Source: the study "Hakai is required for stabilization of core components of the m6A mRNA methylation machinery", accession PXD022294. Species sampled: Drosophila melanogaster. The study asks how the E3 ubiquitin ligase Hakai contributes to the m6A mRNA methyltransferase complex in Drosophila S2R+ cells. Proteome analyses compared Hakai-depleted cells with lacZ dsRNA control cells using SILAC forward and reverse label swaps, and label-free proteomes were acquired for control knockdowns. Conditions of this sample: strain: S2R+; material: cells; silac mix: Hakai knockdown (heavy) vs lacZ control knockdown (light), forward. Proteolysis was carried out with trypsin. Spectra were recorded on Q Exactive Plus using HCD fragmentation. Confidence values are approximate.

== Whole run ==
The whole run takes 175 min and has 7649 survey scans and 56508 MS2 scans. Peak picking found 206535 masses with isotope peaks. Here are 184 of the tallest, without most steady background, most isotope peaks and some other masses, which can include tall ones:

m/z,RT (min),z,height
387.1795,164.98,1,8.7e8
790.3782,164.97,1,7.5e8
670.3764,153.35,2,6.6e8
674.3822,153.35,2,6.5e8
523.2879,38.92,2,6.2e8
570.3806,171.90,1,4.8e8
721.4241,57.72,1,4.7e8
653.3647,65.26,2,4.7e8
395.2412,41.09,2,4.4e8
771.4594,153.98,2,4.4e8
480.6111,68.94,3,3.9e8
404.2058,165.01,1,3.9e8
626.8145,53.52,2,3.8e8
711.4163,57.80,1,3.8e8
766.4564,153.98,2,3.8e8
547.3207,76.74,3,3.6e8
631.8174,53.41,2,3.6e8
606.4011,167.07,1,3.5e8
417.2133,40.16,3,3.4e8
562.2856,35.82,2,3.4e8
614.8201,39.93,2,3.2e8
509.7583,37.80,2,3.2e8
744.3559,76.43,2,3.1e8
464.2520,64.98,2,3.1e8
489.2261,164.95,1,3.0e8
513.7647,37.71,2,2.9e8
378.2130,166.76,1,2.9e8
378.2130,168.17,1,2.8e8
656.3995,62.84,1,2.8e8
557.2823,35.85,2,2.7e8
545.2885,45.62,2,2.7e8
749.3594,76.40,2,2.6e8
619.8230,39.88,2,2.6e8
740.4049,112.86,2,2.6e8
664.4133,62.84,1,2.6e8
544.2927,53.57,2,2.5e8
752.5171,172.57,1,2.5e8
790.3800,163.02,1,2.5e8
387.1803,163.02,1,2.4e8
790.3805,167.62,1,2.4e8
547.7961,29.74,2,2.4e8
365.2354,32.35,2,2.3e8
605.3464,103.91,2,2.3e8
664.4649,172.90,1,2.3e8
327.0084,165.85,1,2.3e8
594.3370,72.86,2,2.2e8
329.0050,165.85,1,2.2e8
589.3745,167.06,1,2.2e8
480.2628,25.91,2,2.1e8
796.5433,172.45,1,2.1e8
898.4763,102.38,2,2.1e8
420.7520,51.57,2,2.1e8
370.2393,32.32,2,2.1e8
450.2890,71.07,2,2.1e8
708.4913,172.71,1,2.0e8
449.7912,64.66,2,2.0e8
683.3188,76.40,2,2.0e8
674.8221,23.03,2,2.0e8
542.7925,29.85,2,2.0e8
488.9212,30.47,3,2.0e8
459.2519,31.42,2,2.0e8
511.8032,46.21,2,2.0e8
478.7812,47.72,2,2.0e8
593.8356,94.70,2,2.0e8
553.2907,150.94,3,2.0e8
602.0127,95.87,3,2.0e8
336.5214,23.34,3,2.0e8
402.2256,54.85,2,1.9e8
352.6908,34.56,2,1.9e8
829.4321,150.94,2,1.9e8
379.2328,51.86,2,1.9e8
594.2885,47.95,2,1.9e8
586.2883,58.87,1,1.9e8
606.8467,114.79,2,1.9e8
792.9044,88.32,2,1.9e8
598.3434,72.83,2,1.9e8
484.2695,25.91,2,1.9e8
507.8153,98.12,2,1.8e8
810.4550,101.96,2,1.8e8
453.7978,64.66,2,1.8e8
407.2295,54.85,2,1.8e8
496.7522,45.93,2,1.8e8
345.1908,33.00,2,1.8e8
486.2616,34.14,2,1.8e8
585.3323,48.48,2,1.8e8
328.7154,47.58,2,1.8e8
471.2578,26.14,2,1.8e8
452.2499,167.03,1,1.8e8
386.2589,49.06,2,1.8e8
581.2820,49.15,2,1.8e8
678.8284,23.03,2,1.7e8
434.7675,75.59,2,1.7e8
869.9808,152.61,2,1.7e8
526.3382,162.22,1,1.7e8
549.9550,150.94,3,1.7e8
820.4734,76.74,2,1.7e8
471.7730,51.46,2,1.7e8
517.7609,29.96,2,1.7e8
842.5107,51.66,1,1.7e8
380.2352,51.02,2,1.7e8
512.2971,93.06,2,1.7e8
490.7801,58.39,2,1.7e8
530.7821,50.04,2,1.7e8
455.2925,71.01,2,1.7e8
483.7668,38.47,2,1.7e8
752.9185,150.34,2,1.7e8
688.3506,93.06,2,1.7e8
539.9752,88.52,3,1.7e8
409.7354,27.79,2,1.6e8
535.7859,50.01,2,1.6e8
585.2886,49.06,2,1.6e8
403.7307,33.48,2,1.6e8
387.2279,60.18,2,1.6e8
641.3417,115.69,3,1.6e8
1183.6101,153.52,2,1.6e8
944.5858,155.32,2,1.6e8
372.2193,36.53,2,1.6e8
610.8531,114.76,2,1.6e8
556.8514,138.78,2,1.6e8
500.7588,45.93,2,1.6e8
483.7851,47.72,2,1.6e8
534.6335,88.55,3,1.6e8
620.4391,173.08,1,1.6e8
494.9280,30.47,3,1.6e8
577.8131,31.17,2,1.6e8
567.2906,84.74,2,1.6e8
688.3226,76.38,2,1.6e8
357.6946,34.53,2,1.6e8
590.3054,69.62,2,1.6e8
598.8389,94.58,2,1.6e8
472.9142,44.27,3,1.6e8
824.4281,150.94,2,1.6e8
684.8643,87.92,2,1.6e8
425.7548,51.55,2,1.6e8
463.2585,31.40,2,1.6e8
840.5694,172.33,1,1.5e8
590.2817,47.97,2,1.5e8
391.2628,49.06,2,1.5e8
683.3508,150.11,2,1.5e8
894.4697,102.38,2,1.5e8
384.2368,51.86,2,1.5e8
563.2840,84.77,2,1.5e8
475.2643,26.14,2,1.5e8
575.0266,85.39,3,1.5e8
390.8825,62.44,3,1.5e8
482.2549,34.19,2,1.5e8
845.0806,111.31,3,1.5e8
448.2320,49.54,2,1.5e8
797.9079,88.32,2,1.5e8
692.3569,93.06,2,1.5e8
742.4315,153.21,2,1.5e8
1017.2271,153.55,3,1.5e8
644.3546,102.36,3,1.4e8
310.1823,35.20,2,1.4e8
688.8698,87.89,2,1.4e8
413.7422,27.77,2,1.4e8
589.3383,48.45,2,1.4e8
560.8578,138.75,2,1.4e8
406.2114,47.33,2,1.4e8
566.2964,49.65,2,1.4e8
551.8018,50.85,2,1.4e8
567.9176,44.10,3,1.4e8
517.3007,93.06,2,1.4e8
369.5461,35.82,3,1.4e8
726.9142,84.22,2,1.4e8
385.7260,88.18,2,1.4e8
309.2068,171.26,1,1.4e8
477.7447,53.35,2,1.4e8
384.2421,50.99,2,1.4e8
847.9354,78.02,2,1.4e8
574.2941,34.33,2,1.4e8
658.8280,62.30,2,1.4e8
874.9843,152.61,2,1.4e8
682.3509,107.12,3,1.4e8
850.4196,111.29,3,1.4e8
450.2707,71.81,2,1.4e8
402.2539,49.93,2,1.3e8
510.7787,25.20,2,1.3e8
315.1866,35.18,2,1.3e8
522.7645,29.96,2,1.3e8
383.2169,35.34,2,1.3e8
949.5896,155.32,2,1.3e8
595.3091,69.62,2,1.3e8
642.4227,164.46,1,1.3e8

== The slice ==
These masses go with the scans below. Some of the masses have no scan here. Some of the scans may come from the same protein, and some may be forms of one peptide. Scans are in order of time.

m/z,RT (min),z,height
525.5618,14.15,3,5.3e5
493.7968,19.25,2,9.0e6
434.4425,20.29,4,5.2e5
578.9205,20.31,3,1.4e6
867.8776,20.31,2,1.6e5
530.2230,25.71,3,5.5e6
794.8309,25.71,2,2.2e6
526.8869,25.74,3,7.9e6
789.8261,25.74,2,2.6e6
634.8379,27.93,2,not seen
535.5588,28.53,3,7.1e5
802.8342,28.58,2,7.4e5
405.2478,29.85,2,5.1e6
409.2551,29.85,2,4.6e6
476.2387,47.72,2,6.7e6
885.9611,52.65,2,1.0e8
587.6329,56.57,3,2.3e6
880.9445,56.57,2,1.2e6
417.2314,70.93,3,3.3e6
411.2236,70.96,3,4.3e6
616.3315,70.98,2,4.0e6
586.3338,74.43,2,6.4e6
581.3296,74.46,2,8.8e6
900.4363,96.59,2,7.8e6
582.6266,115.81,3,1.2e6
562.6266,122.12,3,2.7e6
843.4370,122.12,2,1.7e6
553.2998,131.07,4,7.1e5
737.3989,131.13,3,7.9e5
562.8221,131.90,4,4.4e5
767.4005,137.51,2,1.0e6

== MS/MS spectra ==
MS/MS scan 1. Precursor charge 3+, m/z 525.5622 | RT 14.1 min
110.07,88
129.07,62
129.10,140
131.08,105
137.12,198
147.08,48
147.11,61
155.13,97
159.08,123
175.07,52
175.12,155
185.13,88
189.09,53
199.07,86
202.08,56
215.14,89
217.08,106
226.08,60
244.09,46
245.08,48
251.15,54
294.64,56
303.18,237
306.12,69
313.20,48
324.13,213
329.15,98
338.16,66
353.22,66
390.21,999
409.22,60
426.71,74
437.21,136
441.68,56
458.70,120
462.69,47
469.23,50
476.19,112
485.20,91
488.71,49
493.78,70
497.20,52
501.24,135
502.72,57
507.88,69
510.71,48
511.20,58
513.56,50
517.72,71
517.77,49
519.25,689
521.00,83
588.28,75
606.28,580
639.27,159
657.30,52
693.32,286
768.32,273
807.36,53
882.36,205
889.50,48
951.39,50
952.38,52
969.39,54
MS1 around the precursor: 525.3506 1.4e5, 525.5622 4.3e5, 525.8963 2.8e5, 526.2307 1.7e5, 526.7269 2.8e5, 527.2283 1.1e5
Labelled peaks: 175.12 is y1 +R | 303.18 is y3 +GA | 390.21 is y4 +S | 519.25 is y5 +E | 606.28 is y6 +S | 693.32 is y7 +S | 807.36 is y8 +N | 324.13 is b3 +GEH | 437.21 is b4 +I | 639.27 is b6 +SD | 768.32 is b7 +E | 882.36 is b8 +N | 441.68 is b8^2 | 969.39 is b9 +S | 485.20 is b9^2 | 501.24 is y5-18 | 588.28 is y6-18 | 294.64 is y6-18^2 | 338.16 is y7-18^2 | 306.12 is b3-18 | 951.39 is b9-18 | 476.19 is b9-18^2 | 159.08 is a2 | 409.22 is a4 | 129.07 is internal GA | 147.08 is internal SS-28 | 175.07 is internal SS | 189.09 is internal SE-28 | 199.07 is internal SE-18 | 202.08 is internal NS | 217.08 is internal SE | 226.08 is internal EN-18 | 244.09 is internal EN | 245.08 is internal DE | 251.15 is internal HI | 110.07 is immonium H | 952.38 is b9-18 iso1
Plausible peptides:
1. GEHISDENSSESGAR	99%

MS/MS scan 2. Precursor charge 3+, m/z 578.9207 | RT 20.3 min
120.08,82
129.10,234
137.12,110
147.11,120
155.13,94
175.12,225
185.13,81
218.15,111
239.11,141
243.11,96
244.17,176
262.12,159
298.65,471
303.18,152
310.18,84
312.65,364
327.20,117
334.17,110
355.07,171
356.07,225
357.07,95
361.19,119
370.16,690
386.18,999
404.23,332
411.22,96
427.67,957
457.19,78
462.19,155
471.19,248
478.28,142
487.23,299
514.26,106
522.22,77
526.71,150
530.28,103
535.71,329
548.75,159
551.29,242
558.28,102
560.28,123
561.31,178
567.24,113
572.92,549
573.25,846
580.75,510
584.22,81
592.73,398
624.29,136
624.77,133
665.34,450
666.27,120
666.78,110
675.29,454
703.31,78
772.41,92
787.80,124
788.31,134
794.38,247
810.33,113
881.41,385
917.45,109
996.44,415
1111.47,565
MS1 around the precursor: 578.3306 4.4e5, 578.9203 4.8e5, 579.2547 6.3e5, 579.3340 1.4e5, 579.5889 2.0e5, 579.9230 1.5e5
Labelled peaks: 175.12 is y1 +R | 303.18 is y3 +GA | 404.23 is y4 +T | 551.29 is y5 +F | 665.34 is y6 +N | 794.38 is y7 +E | 881.41 is y8 +S | 996.44 is y9 +D | 1111.47 is y10 +D | 624.77 is y11^2 +H | 675.29 is y12^2 +T | 386.18 is b4 | 487.23 is b5 +T | 624.29 is b6 +H | 312.65 is b6^2 | 370.16 is b7^2 +D | 427.67 is b8^2 +D | 471.19 is b9^2 +S | 535.71 is b10^2 +E | 592.73 is b11^2 +N | 666.27 is b12^2 +F | 666.78 is y12-17^2 | 462.19 is b9-18^2 | 526.71 is b10-18^2 | 584.22 is b11-17^2 | 572.92 is parent-18^3 | 573.25 is parent-17^3 | 239.11 is internal TH | 262.12 is internal NF | 120.08 is immonium F
Plausible peptides:
1. RGGDTHDDSENFTGAR	99%

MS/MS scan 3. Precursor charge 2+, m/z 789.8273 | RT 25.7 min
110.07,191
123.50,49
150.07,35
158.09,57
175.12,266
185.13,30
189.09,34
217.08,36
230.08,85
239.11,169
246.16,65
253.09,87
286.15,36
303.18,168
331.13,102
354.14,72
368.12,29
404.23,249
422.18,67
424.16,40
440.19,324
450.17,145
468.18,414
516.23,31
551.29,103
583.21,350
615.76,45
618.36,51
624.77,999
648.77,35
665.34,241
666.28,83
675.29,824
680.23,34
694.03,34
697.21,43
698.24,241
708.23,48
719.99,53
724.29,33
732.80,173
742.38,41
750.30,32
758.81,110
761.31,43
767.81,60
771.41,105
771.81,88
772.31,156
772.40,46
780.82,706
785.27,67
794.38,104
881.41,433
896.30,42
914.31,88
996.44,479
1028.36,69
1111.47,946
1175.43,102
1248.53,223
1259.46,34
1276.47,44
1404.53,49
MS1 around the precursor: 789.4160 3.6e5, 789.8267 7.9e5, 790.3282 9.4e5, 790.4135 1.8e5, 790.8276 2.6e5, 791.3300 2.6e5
Compared with scan 2, this peptide measures about 156.10 Da lighter. Recurring here: that scan's y5, y6, y7, y8, y9, y10, y11^2 and y12^2. Shifted by that mass: that scan's b4 to 230.08 (b3 here), b5 to 331.13 (b4 here), b6 to 468.18 (b5 here).
Labelled peaks: 175.12 is y1 +R | 246.16 is y2 +A | 303.18 is y3 +G | 404.23 is y4 +T | 551.29 is y5 +F | 665.34 is y6 +N | 794.38 is y7 +E | 881.41 is y8 +S | 996.44 is y9 +D | 1111.47 is y10 +D | 1248.53 is y11 +H | 624.77 is y11^2 | 675.29 is y12^2 +T | 732.80 is y13^2 +D | 761.31 is y14^2 +G | 230.08 is b3 +GGD | 331.13 is b4 +T | 468.18 is b5 +H | 583.21 is b6 +D | 698.24 is b7 +D | 785.27 is b8 +S | 914.31 is b9 +E | 1028.36 is b10 +N | 1175.43 is b11 +F | 1276.47 is b12 +T | 1404.53 is b14 +GA | 158.09 is y1-17 | 286.15 is y3-17 | 615.76 is y11-18^2 | 666.28 is y12-18^2 | 724.29 is y13-17^2 | 450.17 is b5-18 | 680.23 is b7-18 | 896.30 is b9-18 | 440.19 is a5 | 780.82 is parent-18^2 | 189.09 is internal DT-28 | 217.08 is internal DT | 239.11 is internal TH | 253.09 is internal HD | 354.14 is internal DTH | 368.12 is internal HDD | 110.07 is immonium H
Plausible peptides:
1. GGDTHDDSENFTGAR	99%

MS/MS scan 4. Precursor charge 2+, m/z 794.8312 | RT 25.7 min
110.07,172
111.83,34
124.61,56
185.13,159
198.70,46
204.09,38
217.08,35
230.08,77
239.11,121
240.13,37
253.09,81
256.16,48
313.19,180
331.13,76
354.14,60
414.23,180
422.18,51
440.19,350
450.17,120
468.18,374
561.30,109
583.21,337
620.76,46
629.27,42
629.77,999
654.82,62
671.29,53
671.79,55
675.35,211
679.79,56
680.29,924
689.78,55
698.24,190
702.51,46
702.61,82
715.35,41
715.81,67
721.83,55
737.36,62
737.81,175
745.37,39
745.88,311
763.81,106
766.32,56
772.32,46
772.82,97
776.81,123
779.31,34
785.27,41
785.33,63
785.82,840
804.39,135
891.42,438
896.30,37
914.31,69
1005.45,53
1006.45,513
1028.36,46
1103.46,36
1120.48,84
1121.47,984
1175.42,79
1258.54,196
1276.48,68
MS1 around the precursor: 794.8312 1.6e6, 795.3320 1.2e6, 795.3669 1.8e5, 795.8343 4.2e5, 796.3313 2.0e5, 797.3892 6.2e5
Compared with scan 3, the neutral mass is about 10.01 Da heavier. The peaks in common include scan 3's b5, b6, b7, b8, b9, b10, b11 and b12. Shifted by that mass: scan 3's y1 to 185.13, y2 to 256.16, y3 to 313.19, y4 to 414.23, y5 to 561.30.
Labelled peaks: 185.13 is y1 +R(+10.01) | 256.16 is y2 +A | 313.19 is y3 +G | 414.23 is y4 +T | 561.30 is y5 +F | 675.35 is y6 +N | 804.39 is y7 +E | 891.42 is y8 +S | 1006.45 is y9 +D | 1121.47 is y10 +D | 1258.54 is y11 +H | 629.77 is y11^2 | 680.29 is y12^2 +T | 737.81 is y13^2 +D | 766.32 is y14^2 +G | 230.08 is b3 +GGD | 331.13 is b4 +T | 468.18 is b5 +H | 583.21 is b6 +D | 698.24 is b7 +D | 785.27 is b8 +S | 914.31 is b9 +E | 1028.36 is b10 +N | 1175.42 is b11 +F | 1276.48 is b12 +T | 1103.46 is y10-18 | 620.76 is y11-18^2 | 671.29 is y12-18^2 | 450.17 is b5-18 | 896.30 is b9-18 | 440.19 is a5 | 785.82 is parent-18^2 | 217.08 is internal DT | 239.11 is internal TH | 253.09 is internal HD | 354.14 is internal DTH | 110.07 is immonium H | 671.79 is y12-18^2 iso1
Plausible peptides:
1. GGDTHDDSENFTGAR(+10.01)	99%

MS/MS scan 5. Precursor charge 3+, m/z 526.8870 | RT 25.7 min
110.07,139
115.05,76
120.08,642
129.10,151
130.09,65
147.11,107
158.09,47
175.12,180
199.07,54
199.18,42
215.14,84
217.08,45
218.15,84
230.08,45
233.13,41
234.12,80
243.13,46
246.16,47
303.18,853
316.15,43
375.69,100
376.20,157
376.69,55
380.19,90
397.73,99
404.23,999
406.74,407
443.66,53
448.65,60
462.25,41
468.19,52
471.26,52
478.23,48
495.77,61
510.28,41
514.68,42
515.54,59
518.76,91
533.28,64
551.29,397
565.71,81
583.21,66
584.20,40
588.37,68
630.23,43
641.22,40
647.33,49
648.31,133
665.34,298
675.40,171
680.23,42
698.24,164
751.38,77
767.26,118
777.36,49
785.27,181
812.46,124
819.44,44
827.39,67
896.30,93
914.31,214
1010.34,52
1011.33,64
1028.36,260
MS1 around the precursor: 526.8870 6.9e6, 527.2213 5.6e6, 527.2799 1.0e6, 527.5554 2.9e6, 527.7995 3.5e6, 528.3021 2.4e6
The same neutral mass as scan 3, at another charge and at about the same time. Shared peaks include scan 3's b9, b10, y1, y2, y3, y4, y5 and y6.
Labelled peaks: 175.12 is y1 +R | 246.16 is y2 +A | 303.18 is y3 +G | 404.23 is y4 +T | 551.29 is y5 +F | 665.34 is y6 +N | 115.05 is b2 +GG | 230.08 is b3 +D | 468.19 is b5 +TH | 583.21 is b6 +D | 698.24 is b7 +D | 785.27 is b8 +S | 914.31 is b9 +E | 1028.36 is b10 +N | 514.68 is b10^2 | 158.09 is y1-17 | 533.28 is y5-18 | 647.33 is y6-18 | 648.31 is y6-17 | 777.36 is y7-17 | 680.23 is b7-18 | 767.26 is b8-18 | 896.30 is b9-18 | 448.65 is b9-18^2 | 1010.34 is b10-18 | 1011.33 is b10-17 | 630.23 is b12-17^2 | 199.07 is internal DT-18 | 217.08 is internal DT | 110.07 is immonium H | 120.08 is immonium F
Plausible peptides:
1. GGDTHDDSENFTGAR	99%
Further peaks fit a co-eluting peptide: LEHSGVTIAK (2+), giving 147.11 is y1 | 218.15 is y2 | 243.13 is b2 | 380.19 is b3 | 588.37 is y6 | 675.40 is y7 | 812.46 is y8

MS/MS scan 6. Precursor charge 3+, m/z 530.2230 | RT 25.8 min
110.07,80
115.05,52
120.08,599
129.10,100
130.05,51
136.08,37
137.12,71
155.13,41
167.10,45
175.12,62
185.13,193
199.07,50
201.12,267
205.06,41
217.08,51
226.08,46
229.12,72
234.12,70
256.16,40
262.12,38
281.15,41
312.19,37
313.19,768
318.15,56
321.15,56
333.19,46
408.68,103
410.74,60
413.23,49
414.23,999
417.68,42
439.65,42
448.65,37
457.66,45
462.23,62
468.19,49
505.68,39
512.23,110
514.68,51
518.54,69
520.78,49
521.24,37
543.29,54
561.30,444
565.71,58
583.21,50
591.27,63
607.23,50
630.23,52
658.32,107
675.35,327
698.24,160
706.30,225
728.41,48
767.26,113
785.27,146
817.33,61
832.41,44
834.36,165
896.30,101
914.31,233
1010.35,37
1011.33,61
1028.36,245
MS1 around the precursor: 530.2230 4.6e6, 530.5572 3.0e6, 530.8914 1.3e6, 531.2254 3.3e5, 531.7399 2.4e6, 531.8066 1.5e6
Same neutral mass as scan 4, at another charge and at about the same time. Recurring here: scan 4's b9, b10, y1, y2, y3, y4, y5 and y6.
Labelled peaks: 185.13 is y1 +R(+10.01) | 256.16 is y2 +A | 313.19 is y3 +G | 414.23 is y4 +T | 561.30 is y5 +F | 281.15 is y5^2 | 675.35 is y6 +N | 115.05 is b2 +GG | 468.19 is b5 +DTH | 583.21 is b6 +D | 698.24 is b7 +D | 785.27 is b8 +S | 914.31 is b9 +E | 457.66 is b9^2 | 1028.36 is b10 +N | 514.68 is b10^2 | 543.29 is y5-18 | 658.32 is y6-17 | 767.26 is b8-18 | 896.30 is b9-18 | 448.65 is b9-18^2 | 1010.35 is b10-18 | 1011.33 is b10-17 | 505.68 is b10-18^2 | 630.23 is b12-17^2 | 199.07 is internal DT-18 | 217.08 is internal DT | 234.12 is internal NF-28 | 262.12 is internal NF | 110.07 is immonium H | 120.08 is immonium F
Plausible peptides:
1. GGDTHDDSENFTGAR(+10.01)	99%

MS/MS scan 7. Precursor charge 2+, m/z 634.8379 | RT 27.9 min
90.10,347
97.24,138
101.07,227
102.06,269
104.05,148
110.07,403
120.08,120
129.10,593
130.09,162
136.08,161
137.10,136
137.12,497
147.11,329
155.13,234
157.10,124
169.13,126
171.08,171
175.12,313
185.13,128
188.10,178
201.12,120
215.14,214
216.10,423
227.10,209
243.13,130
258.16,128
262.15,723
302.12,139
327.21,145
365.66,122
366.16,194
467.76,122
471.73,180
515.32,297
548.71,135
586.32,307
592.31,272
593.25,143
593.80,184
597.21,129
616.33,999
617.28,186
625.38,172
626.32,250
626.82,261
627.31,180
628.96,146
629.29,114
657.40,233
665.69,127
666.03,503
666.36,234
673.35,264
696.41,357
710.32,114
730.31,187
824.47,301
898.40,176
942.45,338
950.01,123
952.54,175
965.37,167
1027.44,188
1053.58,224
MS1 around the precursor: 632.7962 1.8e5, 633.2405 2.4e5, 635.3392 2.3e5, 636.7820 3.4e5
Labelled peaks: 155.13 is y1 +K(+8.01) | 327.21 is y3 +AT | 625.38 is y6 +ANL | 696.41 is y7 +A | 824.47 is y8 +Q | 952.54 is y9 +Q | 1053.58 is y10 +T | 216.10 is b2 +NT | 137.12 is y1-18 | 467.76 is y9-18^2 | 188.10 is a2 | 101.07 is immonium Q
Plausible peptides:
1. NTTQQAANLATK(+8.01)	99%

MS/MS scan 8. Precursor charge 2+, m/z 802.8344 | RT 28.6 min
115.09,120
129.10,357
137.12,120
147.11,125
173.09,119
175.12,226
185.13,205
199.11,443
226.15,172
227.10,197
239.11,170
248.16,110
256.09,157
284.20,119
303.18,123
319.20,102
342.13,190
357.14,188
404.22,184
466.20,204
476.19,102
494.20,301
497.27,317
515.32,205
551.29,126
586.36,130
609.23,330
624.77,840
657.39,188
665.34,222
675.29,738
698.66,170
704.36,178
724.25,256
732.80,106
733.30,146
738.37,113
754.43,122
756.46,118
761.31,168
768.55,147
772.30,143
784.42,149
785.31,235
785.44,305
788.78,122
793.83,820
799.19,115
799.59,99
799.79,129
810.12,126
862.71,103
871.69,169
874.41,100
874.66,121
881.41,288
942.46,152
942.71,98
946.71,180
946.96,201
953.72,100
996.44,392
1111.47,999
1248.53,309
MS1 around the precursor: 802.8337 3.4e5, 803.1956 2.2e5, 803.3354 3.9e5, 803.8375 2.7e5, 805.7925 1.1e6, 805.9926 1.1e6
Compared with scan 3, this peptide measures about 26.01 Da heavier. The peaks in common include that scan's y8, y9, y10, y11, y11^2, y12^2, y13^2 and y14^2. Shifted by that mass: scan 3's b3 to 256.09, b4 to 357.14, b5 to 494.20, b6 to 609.23, b7 to 724.25.
Labelled peaks: 175.12 is y1 +R | 303.18 is y3 +GA | 404.22 is y4 +T | 551.29 is y5 +F | 665.34 is y6 +N | 881.41 is y8 +SE | 996.44 is y9 +D | 1111.47 is y10 +D | 1248.53 is y11 +H | 624.77 is y11^2 | 675.29 is y12^2 +T | 732.80 is y13^2 +D | 761.31 is y14^2 +G | 256.09 is b3 +(+26.02)-GGD | 357.14 is b4 +T | 494.20 is b5 +H | 609.23 is b6 +D | 724.25 is b7 +D | 476.19 is b5-18 | 466.20 is a5 | 793.83 is parent-18^2 | 239.11 is internal TH | 733.30 is y13^2 iso1
Plausible peptides:
1. (+26.02)-GGDTHDDSENFTGAR	85%

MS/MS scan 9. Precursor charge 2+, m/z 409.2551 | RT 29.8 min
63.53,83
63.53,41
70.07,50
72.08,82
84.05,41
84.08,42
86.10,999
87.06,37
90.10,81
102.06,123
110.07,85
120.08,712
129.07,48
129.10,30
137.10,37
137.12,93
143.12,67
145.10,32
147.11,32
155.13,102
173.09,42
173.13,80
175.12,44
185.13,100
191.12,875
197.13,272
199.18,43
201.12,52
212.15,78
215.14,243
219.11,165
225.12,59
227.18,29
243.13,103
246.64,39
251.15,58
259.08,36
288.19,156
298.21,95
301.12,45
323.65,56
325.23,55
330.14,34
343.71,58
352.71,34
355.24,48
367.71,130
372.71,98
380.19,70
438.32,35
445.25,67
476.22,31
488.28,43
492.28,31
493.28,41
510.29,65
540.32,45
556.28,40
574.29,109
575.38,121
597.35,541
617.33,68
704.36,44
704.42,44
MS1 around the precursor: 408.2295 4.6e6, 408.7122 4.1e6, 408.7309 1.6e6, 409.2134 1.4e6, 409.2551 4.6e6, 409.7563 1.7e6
Labelled peaks: 155.13 is y1 +K(+8.01) | 212.15 is y2 +G | 325.23 is y3 +L | 438.32 is y4 +L | 575.38 is y5 +H | 288.19 is y5^2 | 704.42 is y6 +E | 352.71 is y6^2 | 243.13 is b2 +IE | 380.19 is b3 +H | 493.28 is b4 +L | 137.12 is y1-18 | 343.71 is y6-18^2 | 225.12 is b2-18 | 215.14 is a2 | 84.05 is immonium E-18 | 86.10 is immonium L/I | 102.06 is immonium E | 110.07 is immonium H
Plausible peptides:
1. IEHLLGK(+8.01)	99%

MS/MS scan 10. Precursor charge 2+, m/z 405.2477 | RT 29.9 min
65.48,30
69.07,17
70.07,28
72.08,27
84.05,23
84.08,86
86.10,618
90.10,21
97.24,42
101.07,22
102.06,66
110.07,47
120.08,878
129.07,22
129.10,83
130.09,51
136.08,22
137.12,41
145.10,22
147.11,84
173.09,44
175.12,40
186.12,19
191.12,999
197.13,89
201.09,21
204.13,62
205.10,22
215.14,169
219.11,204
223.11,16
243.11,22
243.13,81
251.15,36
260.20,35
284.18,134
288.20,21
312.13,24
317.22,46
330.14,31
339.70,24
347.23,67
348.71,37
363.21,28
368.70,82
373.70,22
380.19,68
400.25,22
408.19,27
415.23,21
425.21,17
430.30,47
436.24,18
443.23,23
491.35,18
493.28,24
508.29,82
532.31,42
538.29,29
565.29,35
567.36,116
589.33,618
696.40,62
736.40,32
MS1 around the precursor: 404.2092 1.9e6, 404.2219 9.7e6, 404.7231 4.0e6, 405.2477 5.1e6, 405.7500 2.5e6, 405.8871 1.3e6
Relative to scan 9, this peptide measures about 8.01 Da lighter. The peaks in common include that scan's b2, b3 and b4. Shifted by that mass: that scan's y1 to 147.11, y2 to 204.13, y3 to 317.22, y4 to 430.30, y5 to 567.36.
Labelled peaks: 147.11 is y1 +K | 204.13 is y2 +G | 317.22 is y3 +L | 430.30 is y4 +L | 567.36 is y5 +H | 284.18 is y5^2 | 696.40 is y6 +E | 348.71 is y6^2 | 243.13 is b2 +IE | 380.19 is b3 +H | 493.28 is b4 +L | 129.10 is y1-18 | 130.09 is y1-17 | 186.12 is y2-18 | 339.70 is y6-18^2 | 215.14 is a2 | 84.05 is immonium E-18 | 84.08 is immonium K-17 | 86.10 is immonium L/I | 102.06 is immonium E | 110.07 is immonium H
Plausible peptides:
1. IEHLLGK	99%
Further peaks fit a co-eluting peptide: AFGGQSLK (2+), giving 219.11 is b2 | 260.20 is y2 | 347.23 is y3 | 532.31 is y5 | 589.33 is y6 | 736.40 is y7

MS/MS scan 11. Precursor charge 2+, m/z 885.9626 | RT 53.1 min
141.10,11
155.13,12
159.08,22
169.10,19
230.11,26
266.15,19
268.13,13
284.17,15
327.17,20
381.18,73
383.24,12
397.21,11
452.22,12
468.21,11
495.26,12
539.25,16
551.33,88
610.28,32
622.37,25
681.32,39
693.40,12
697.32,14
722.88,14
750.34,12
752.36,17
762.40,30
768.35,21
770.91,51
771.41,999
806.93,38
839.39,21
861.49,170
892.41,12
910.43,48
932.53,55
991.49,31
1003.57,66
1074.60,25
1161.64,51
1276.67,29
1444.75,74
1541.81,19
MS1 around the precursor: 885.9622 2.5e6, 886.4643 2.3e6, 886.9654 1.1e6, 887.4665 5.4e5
Labelled peaks: none
Plausible peptides: no reliable match

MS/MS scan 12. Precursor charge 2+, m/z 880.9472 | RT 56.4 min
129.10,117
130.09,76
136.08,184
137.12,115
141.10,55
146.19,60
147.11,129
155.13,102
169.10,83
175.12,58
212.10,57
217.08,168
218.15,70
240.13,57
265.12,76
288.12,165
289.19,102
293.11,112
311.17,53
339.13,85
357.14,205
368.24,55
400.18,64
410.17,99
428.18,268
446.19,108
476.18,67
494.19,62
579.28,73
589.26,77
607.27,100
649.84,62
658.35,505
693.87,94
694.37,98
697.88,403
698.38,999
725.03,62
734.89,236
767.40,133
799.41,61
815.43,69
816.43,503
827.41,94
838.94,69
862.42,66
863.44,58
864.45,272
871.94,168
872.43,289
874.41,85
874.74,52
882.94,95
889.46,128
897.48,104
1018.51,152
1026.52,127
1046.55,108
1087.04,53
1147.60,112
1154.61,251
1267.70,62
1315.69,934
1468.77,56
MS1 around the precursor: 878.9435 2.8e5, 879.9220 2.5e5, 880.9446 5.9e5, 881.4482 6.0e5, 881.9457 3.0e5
Labelled peaks: 147.11 is y1 +K | 218.15 is y2 +A | 289.19 is y3 +A | 1046.55 is y10 | 1147.60 is y11 +T | 1315.69 is y13 +PA | 658.35 is y13^2 | 693.87 is y14^2 +A | 217.08 is b2 +SE | 288.12 is b3 +A | 446.19 is b5 +SA | 129.10 is y1-18 | 130.09 is y1-17 | 357.14 is b4-18 | 428.18 is b5-18 | 871.94 is parent-18^2 | 240.13 is internal APA | 694.37 is y14^2 iso1 | 872.43 is parent-18^2 iso1
Plausible peptides:
1. SEASAPATSDNQSLLAAK	90%

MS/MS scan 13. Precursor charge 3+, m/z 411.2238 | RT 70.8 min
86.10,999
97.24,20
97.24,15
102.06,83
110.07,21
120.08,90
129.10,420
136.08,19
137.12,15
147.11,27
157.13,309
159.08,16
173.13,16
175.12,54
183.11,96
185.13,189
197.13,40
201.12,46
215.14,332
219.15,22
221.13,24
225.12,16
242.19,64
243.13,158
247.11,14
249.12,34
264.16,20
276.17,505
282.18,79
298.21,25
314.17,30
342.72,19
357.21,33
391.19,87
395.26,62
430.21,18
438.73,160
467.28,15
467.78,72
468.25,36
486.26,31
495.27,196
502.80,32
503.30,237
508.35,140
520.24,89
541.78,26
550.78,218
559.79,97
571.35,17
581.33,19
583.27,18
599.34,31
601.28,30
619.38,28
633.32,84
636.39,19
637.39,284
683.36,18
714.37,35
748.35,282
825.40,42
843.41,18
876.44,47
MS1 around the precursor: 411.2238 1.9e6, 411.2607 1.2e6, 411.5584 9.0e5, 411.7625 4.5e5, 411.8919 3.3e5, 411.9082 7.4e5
Labelled peaks: 175.12 is y1 +R | 276.17 is y2 +T | 391.19 is y3 +D | 520.24 is y4 +E | 633.32 is y5 +L | 748.35 is y6 +D | 876.44 is y7 +K | 438.73 is y7^2 | 495.27 is y8^2 +L | 559.79 is y9^2 +E | 243.13 is b2 +LE | 599.34 is b5 +LKD | 430.21 is y7-17^2 | 486.26 is y8-18^2 | 550.78 is y9-18^2 | 225.12 is b2-18 | 581.33 is b5-18 | 215.14 is a2 | 571.35 is a5 | 242.19 is internal LK | 357.21 is internal LKD | 86.10 is immonium L/I | 102.06 is immonium E
Plausible peptides:
1. LELKDLEDTR	99%

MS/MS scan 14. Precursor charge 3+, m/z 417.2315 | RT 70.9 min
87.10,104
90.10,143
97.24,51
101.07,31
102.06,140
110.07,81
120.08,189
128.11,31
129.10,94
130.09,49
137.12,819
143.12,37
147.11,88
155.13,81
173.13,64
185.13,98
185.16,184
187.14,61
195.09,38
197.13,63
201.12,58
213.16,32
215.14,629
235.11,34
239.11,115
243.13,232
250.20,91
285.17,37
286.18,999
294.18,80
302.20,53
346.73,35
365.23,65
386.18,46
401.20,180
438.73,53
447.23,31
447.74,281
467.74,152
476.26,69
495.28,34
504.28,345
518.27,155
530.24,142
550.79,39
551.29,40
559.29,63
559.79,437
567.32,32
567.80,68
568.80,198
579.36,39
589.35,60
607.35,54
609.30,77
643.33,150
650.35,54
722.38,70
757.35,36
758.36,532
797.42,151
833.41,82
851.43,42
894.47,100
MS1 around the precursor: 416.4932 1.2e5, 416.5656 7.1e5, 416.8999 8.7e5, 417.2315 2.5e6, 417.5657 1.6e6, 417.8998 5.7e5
Compared with scan 13, the neutral mass is about 18.02 Da heavier. The peaks in common include scan 13's b2. Moved by the same mass, divided by the ion's charge: that scan's y7 to 894.47, y7^2 to 447.74, y8^2 to 504.28, y9^2 to 568.80.
Labelled peaks: 185.13 is y1 +R(+10.01) | 286.18 is y2 +T | 401.20 is y3 +D | 530.24 is y4 +E | 643.33 is y5 +L | 758.36 is y6 +D | 894.47 is y7 +K(+8.01) | 447.74 is y7^2 | 504.28 is y8^2 +L | 568.80 is y9^2 +E | 243.13 is b2 +LE | 607.35 is b5 +LK(+8.01)D | 495.28 is y8-18^2 | 559.79 is y9-18^2 | 589.35 is b5-18 | 215.14 is a2 | 579.36 is a5 | 250.20 is internal LK(+8.01) | 365.23 is internal LK(+8.01)D | 102.06 is immonium E
Plausible peptides:
1. LELK(+8.01)DLEDTR(+10.01)	99%

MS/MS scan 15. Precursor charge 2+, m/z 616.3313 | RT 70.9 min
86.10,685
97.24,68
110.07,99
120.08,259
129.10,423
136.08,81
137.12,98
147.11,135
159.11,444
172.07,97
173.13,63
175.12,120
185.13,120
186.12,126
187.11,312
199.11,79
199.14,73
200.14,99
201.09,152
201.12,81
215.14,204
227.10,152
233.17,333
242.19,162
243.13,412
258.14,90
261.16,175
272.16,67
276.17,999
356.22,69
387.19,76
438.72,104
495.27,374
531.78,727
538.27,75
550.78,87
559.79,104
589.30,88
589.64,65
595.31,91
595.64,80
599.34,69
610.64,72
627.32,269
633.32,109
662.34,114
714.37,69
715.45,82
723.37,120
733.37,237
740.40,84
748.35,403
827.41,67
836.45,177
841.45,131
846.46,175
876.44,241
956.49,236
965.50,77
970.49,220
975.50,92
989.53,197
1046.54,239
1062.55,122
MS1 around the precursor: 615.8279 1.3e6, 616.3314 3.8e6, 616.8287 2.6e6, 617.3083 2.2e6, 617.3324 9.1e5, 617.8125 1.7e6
The same neutral mass as scan 13, in a different charge state and at about the same time. The peaks in common include that scan's y1, y2, y5, y6, y7, y7^2, y8^2 and y9^2.
Labelled peaks: 175.12 is y1 +R | 276.17 is y2 +T | 633.32 is y5 +LED | 748.35 is y6 +D | 876.44 is y7 +K | 438.72 is y7^2 | 989.53 is y8 +L | 495.27 is y8^2 | 559.79 is y9^2 +E | 243.13 is b2 +LE | 356.22 is b3 +L | 599.34 is b5 +KD | 956.49 is b8 +LED | 550.78 is y9-18^2 | 215.14 is a2 | 86.10 is immonium L/I
Plausible peptides:
1. LELKDLEDTR	99%

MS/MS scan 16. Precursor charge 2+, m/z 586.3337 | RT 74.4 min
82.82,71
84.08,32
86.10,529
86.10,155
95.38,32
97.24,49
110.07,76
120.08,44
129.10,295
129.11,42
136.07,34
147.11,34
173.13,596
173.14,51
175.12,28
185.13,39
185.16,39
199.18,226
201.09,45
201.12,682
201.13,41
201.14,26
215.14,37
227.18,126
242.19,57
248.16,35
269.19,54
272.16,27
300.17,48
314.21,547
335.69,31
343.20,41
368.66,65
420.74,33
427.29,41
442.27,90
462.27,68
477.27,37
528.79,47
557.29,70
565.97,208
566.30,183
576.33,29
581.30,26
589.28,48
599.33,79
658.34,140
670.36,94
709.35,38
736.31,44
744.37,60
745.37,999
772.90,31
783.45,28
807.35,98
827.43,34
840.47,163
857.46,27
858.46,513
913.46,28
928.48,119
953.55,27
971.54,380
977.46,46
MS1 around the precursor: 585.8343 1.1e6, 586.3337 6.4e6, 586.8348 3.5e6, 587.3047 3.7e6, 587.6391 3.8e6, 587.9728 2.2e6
Labelled peaks: 185.13 is y1 +R(+10.01) | 272.16 is y2 +S | 343.20 is y3 +A | 442.27 is y4 +V | 557.29 is y5 +D | 658.34 is y6 +T | 745.37 is y7 +S | 858.46 is y8 +I | 971.54 is y9 +L | 201.12 is b2 +SI | 314.21 is b3 +L | 427.29 is b4 +I | 477.27 is y9-18^2 | 173.13 is a2 | 199.18 is internal IL-28 | 227.18 is internal IL | 86.10 is immonium L/I
Plausible peptides:
1. SILISTDVASR(+10.01)	99%

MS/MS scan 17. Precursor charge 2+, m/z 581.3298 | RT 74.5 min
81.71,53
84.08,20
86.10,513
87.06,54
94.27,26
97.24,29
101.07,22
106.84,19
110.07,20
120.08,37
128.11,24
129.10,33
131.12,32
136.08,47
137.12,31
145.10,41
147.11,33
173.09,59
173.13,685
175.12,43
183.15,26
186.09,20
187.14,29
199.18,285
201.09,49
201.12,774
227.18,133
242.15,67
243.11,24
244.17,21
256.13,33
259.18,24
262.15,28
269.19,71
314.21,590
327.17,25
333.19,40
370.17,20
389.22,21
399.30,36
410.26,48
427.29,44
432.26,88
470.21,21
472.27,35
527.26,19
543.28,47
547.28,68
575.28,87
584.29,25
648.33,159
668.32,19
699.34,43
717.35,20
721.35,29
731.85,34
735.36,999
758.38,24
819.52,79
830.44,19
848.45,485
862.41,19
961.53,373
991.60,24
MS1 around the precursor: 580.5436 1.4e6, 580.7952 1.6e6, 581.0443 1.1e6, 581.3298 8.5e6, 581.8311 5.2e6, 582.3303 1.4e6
Relative to scan 16, the neutral mass is about 10.01 Da lighter. Shared peaks include scan 16's b2, b3 and b4. Shifted by that mass: that scan's y1 to 175.12, y2 to 262.15, y3 to 333.19, y4 to 432.26, y5 to 547.28.
Labelled peaks: 175.12 is y1 +R | 262.15 is y2 +S | 333.19 is y3 +A | 432.26 is y4 +V | 547.28 is y5 +D | 648.33 is y6 +T | 735.36 is y7 +S | 848.45 is y8 +I | 961.53 is y9 +L | 201.12 is b2 +SI | 314.21 is b3 +L | 427.29 is b4 +I | 717.35 is y7-18 | 830.44 is y8-18 | 472.27 is y9-18^2 | 173.13 is a2 | 399.30 is a4 | 199.18 is internal IL-28 | 227.18 is internal IL | 86.10 is immonium L/I
Plausible peptides:
1. SILISTDVASR	99%
Further peaks fit a co-eluting peptide: LQFPSANVGANAPLAM(+15.99)HGHSQR (4+), giving 242.15 is b2 | 389.22 is b3 | 584.29 is y5 | 721.35 is y6 | 758.38 is b7

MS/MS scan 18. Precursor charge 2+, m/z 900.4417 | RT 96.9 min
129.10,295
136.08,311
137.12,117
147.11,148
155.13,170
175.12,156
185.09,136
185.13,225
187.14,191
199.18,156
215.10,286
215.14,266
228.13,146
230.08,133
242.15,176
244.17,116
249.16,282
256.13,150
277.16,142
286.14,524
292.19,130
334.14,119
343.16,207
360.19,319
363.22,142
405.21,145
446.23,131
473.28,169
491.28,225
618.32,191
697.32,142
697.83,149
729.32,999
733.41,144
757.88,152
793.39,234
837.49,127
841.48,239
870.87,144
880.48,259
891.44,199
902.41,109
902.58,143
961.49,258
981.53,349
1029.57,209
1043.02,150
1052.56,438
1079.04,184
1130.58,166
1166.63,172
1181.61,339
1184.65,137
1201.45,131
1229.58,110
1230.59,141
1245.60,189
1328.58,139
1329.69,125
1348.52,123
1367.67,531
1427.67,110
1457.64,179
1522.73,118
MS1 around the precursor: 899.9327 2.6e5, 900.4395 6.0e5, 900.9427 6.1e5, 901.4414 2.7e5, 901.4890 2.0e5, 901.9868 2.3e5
Labelled peaks: none
Plausible peptides: not identified

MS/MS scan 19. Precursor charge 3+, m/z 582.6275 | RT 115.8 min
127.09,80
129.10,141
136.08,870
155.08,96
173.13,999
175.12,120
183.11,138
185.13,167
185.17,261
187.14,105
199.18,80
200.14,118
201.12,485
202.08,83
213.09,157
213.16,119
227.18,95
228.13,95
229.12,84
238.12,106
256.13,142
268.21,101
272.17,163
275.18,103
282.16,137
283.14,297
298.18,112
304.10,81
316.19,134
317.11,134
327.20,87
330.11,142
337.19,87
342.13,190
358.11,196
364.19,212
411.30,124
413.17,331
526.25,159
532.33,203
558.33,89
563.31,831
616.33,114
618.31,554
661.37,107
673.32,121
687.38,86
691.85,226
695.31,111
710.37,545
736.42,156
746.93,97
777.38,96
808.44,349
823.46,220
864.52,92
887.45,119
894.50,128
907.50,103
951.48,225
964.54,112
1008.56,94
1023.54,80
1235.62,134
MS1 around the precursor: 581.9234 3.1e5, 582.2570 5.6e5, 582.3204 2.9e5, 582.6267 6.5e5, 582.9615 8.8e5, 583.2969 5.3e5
Labelled peaks: 175.12 is y1 +R | 272.17 is y2 +P | 563.31 is y5 +PGH | 282.16 is y5^2 | 710.37 is y6 +F | 823.46 is y7 +I | 894.50 is y8 +A | 1023.54 is y9 +E | 1235.62 is y11 +PD | 618.31 is y11^2 | 691.85 is y12^2 +F | 201.12 is b2 +SL | 364.19 is b3 +Y | 183.11 is b2-18 | 777.38 is b14-18^2 | 173.13 is a2 | 127.09 is internal PG-28 | 155.08 is internal PG | 185.13 is internal AI | 213.09 is internal PD | 342.13 is internal PDE | 413.17 is internal PDEA | 526.25 is internal PDEAI | 673.32 is internal PDEAIF | 136.08 is immonium Y
Plausible peptides:
1. SLYFPDEAIFPGHPR	99%

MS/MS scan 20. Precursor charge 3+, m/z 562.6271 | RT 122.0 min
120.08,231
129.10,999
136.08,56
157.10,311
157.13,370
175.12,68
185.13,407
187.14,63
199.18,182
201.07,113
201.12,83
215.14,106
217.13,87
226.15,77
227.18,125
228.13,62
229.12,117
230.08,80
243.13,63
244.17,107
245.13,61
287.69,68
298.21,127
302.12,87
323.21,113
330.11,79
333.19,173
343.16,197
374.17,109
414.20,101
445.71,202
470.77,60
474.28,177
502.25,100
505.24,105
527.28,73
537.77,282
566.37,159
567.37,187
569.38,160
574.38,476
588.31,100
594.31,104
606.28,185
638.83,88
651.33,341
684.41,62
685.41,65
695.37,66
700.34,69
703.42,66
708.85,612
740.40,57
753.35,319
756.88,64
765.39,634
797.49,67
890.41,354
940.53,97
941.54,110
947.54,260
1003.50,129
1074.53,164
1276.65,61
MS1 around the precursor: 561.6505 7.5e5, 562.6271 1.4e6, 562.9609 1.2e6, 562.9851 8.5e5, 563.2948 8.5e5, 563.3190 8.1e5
Labelled peaks: 175.12 is y1 +R | 333.19 is y3 +AS | 505.24 is y5 +GD | 606.28 is y6 +T | 753.35 is y7 +F | 890.41 is y8 +H | 445.71 is y8^2 | 1003.50 is y9 +L | 502.25 is y9^2 | 1074.53 is y10 +A | 537.77 is y10^2 | 594.31 is y11^2 +I | 651.33 is y12^2 +N | 708.85 is y13^2 +D | 765.39 is y14^2 +L | 157.10 is b2 +GV | 700.34 is y13-17^2 | 756.88 is y14-17^2 | 129.10 is a2 | 157.13 is internal IA-28 | 185.13 is internal IA | 201.12 is internal LD-28 | 228.13 is internal NI | 229.12 is internal LD | 230.08 is internal DN | 298.21 is internal IAL | 343.16 is internal LDN | 414.20 is internal DNIA | 120.08 is immonium F
Plausible peptides:
1. GVLDNIALHFTGDASR	99%

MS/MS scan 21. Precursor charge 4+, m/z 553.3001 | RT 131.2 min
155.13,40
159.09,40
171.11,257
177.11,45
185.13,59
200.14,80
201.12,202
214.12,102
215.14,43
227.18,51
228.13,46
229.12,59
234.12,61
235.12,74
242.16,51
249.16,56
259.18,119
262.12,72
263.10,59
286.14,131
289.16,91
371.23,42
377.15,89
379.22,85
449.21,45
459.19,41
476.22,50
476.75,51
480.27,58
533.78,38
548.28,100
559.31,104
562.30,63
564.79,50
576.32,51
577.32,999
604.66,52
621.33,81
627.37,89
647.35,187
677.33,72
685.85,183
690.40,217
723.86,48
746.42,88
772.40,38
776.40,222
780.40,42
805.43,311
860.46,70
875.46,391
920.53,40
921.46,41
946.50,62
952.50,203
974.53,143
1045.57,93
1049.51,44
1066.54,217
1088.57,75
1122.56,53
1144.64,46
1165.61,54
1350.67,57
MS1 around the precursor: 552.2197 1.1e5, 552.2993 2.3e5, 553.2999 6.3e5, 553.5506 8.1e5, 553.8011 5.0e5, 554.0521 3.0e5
Labelled peaks: 155.13 is y1 +K(+8.01) | 242.16 is y2 +S | 379.22 is y3 +H | 480.27 is y4 +T | 577.32 is y5 +P | 289.16 is y5^2 | 690.40 is y6 +I | 805.43 is y7 +D | 952.50 is y8 +F | 476.75 is y8^2 | 1066.54 is y9 +N | 533.78 is y9^2 | 1165.61 is y10 +V | 604.66 is y16^3 | 171.11 is b2 +GL | 286.14 is b3 +D | 946.50 is b9 | 1045.57 is b10 +V | 1144.64 is b11 +V | 559.31 is y5-18 | 1049.51 is y9-17 | 621.33 is b12-17^2 | 201.12 is internal LD-28 | 214.12 is internal VN | 229.12 is internal LD | 234.12 is internal NF-28 | 235.12 is internal PH | 262.12 is internal NF | 263.10 is internal FD | 377.15 is internal NFD | 449.21 is internal PHVD | 476.22 is internal VNFD | 548.28 is internal PHVDV | 647.35 is internal PHVDVV
Plausible peptides:
1. GLDIPHVDVVVNFDIPTHSK(+8.01)	99%

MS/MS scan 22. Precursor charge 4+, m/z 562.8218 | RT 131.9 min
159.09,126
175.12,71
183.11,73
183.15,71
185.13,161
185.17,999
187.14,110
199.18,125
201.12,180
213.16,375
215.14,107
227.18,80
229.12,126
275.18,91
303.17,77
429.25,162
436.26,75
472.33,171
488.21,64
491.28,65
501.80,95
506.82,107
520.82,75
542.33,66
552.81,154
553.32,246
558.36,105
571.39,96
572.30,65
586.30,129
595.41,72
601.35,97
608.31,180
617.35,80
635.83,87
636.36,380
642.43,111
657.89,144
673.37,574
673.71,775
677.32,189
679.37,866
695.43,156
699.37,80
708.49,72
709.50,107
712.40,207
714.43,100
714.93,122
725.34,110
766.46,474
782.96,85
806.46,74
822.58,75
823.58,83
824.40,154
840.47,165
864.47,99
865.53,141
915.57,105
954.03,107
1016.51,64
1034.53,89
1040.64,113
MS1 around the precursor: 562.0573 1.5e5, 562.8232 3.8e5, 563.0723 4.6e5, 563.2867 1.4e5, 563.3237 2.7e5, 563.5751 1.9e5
Labelled peaks: 185.13 is y1 +R(+10.01) | 558.36 is y4 +LFI | 695.43 is y5 +H | 766.46 is y6 +A | 865.53 is y7 +V | 501.80 is y8^2 +H | 601.35 is y10^2 +AQ | 657.89 is y11^2 +L | 714.43 is y12^2 +L | 782.96 is y13^2 +H | 840.47 is y14^2 +D | 617.35 is y16^3 +GI | 954.03 is y17^2 +G | 636.36 is y17^3 | 679.37 is y18^3 +E | 712.40 is y19^3 +V | 213.16 is b2 +LV | 185.17 is a2 | 199.18 is internal LL-28 | 201.12 is internal VE-28 | 227.18 is internal LL | 229.12 is internal VE | 714.93 is y12^2 iso1
Plausible peptides:
1. LVEGGIDHLLAQHVAHLFIR(+10.01)	99%

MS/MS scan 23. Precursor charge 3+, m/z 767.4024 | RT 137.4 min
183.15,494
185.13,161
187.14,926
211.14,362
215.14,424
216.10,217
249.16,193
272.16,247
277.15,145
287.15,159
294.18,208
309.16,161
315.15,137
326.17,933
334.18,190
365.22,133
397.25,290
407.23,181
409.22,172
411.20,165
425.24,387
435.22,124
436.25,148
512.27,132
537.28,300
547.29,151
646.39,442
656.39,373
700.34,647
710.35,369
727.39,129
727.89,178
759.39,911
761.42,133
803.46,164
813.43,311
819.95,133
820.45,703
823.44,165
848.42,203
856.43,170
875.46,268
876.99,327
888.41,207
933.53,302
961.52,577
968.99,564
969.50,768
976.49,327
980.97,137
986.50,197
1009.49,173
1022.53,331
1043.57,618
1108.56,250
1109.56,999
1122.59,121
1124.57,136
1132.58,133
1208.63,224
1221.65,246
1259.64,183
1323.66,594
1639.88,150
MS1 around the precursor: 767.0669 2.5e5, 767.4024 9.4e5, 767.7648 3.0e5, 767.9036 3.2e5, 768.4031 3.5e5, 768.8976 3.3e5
Labelled peaks: none
Plausible peptides: none found

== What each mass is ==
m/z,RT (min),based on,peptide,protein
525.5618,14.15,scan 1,GEHISDENSSESGAR,GEO04055p1 (Q9VZE2)
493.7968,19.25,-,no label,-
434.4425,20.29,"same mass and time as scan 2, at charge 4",RGGDTHDDSENFTGAR,pths
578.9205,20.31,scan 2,RGGDTHDDSENFTGAR,pths
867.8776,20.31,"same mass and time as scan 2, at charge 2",RGGDTHDDSENFTGAR,pths
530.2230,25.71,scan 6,GGDTHDDSENFTGAR(+10.01),pths
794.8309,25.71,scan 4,GGDTHDDSENFTGAR(+10.01),pths
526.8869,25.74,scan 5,GGDTHDDSENFTGAR,pths
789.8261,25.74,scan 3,GGDTHDDSENFTGAR,pths
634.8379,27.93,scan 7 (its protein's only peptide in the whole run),NTTQQAANLATK(+8.01),sp3 (rests on one peptide)
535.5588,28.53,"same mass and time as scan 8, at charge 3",(+26.02)-GGDTHDDSENFTGAR,pths
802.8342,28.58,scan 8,(+26.02)-GGDTHDDSENFTGAR,pths
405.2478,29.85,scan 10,IEHLLGK,pths
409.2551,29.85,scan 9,IEHLLGK(+8.01),pths
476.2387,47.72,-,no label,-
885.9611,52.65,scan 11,no label,-
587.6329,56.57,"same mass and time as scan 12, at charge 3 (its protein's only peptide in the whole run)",SEASAPATSDNQSLLAAK,krimp (rests on one peptide)
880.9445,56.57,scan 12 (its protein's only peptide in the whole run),SEASAPATSDNQSLLAAK,krimp (rests on one peptide)
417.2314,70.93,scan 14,LELK(+8.01)DLEDTR(+10.01),pths
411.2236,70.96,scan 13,LELKDLEDTR,pths
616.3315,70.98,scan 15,LELKDLEDTR,pths
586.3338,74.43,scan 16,SILISTDVASR(+10.01),pths
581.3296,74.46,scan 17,SILISTDVASR,pths
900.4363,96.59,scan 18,no label,-
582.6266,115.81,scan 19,SLYFPDEAIFPGHPR,Gclc
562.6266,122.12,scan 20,GVLDNIALHFTGDASR,GEO04055p1 (Q9VZE2)
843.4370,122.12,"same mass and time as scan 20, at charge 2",GVLDNIALHFTGDASR,GEO04055p1 (Q9VZE2)
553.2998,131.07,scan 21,GLDIPHVDVVVNFDIPTHSK(+8.01),pths
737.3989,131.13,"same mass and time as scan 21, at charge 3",GLDIPHVDVVVNFDIPTHSK(+8.01),pths
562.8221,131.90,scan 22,LVEGGIDHLLAQHVAHLFIR(+10.01),Gclc
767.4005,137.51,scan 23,no label,-

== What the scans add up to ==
- Scans 1 and 20: 2 peptides of GEO04055p1 (Dmel\CG15012, Q9VZE2). These scans cover residues 2-17 and 71-85 of its 152 residues.
- Scans 2, 3, 4, 5, 6, 8, 9, 10, 13, 14, 15, 16, 17 and 21: 6 peptides of ATP-dependent RNA helicase DDX47 (pths, Q9VIF6). These scans cover residues 352-382, 415-421, 449-458 and 463-478 of its 507 residues.
- Scans 19 and 22: 2 peptides of Glutamate--cysteine ligase (Gclc, Q9W3K5). These scans cover residues 173-187 and 352-371 of its 717 residues.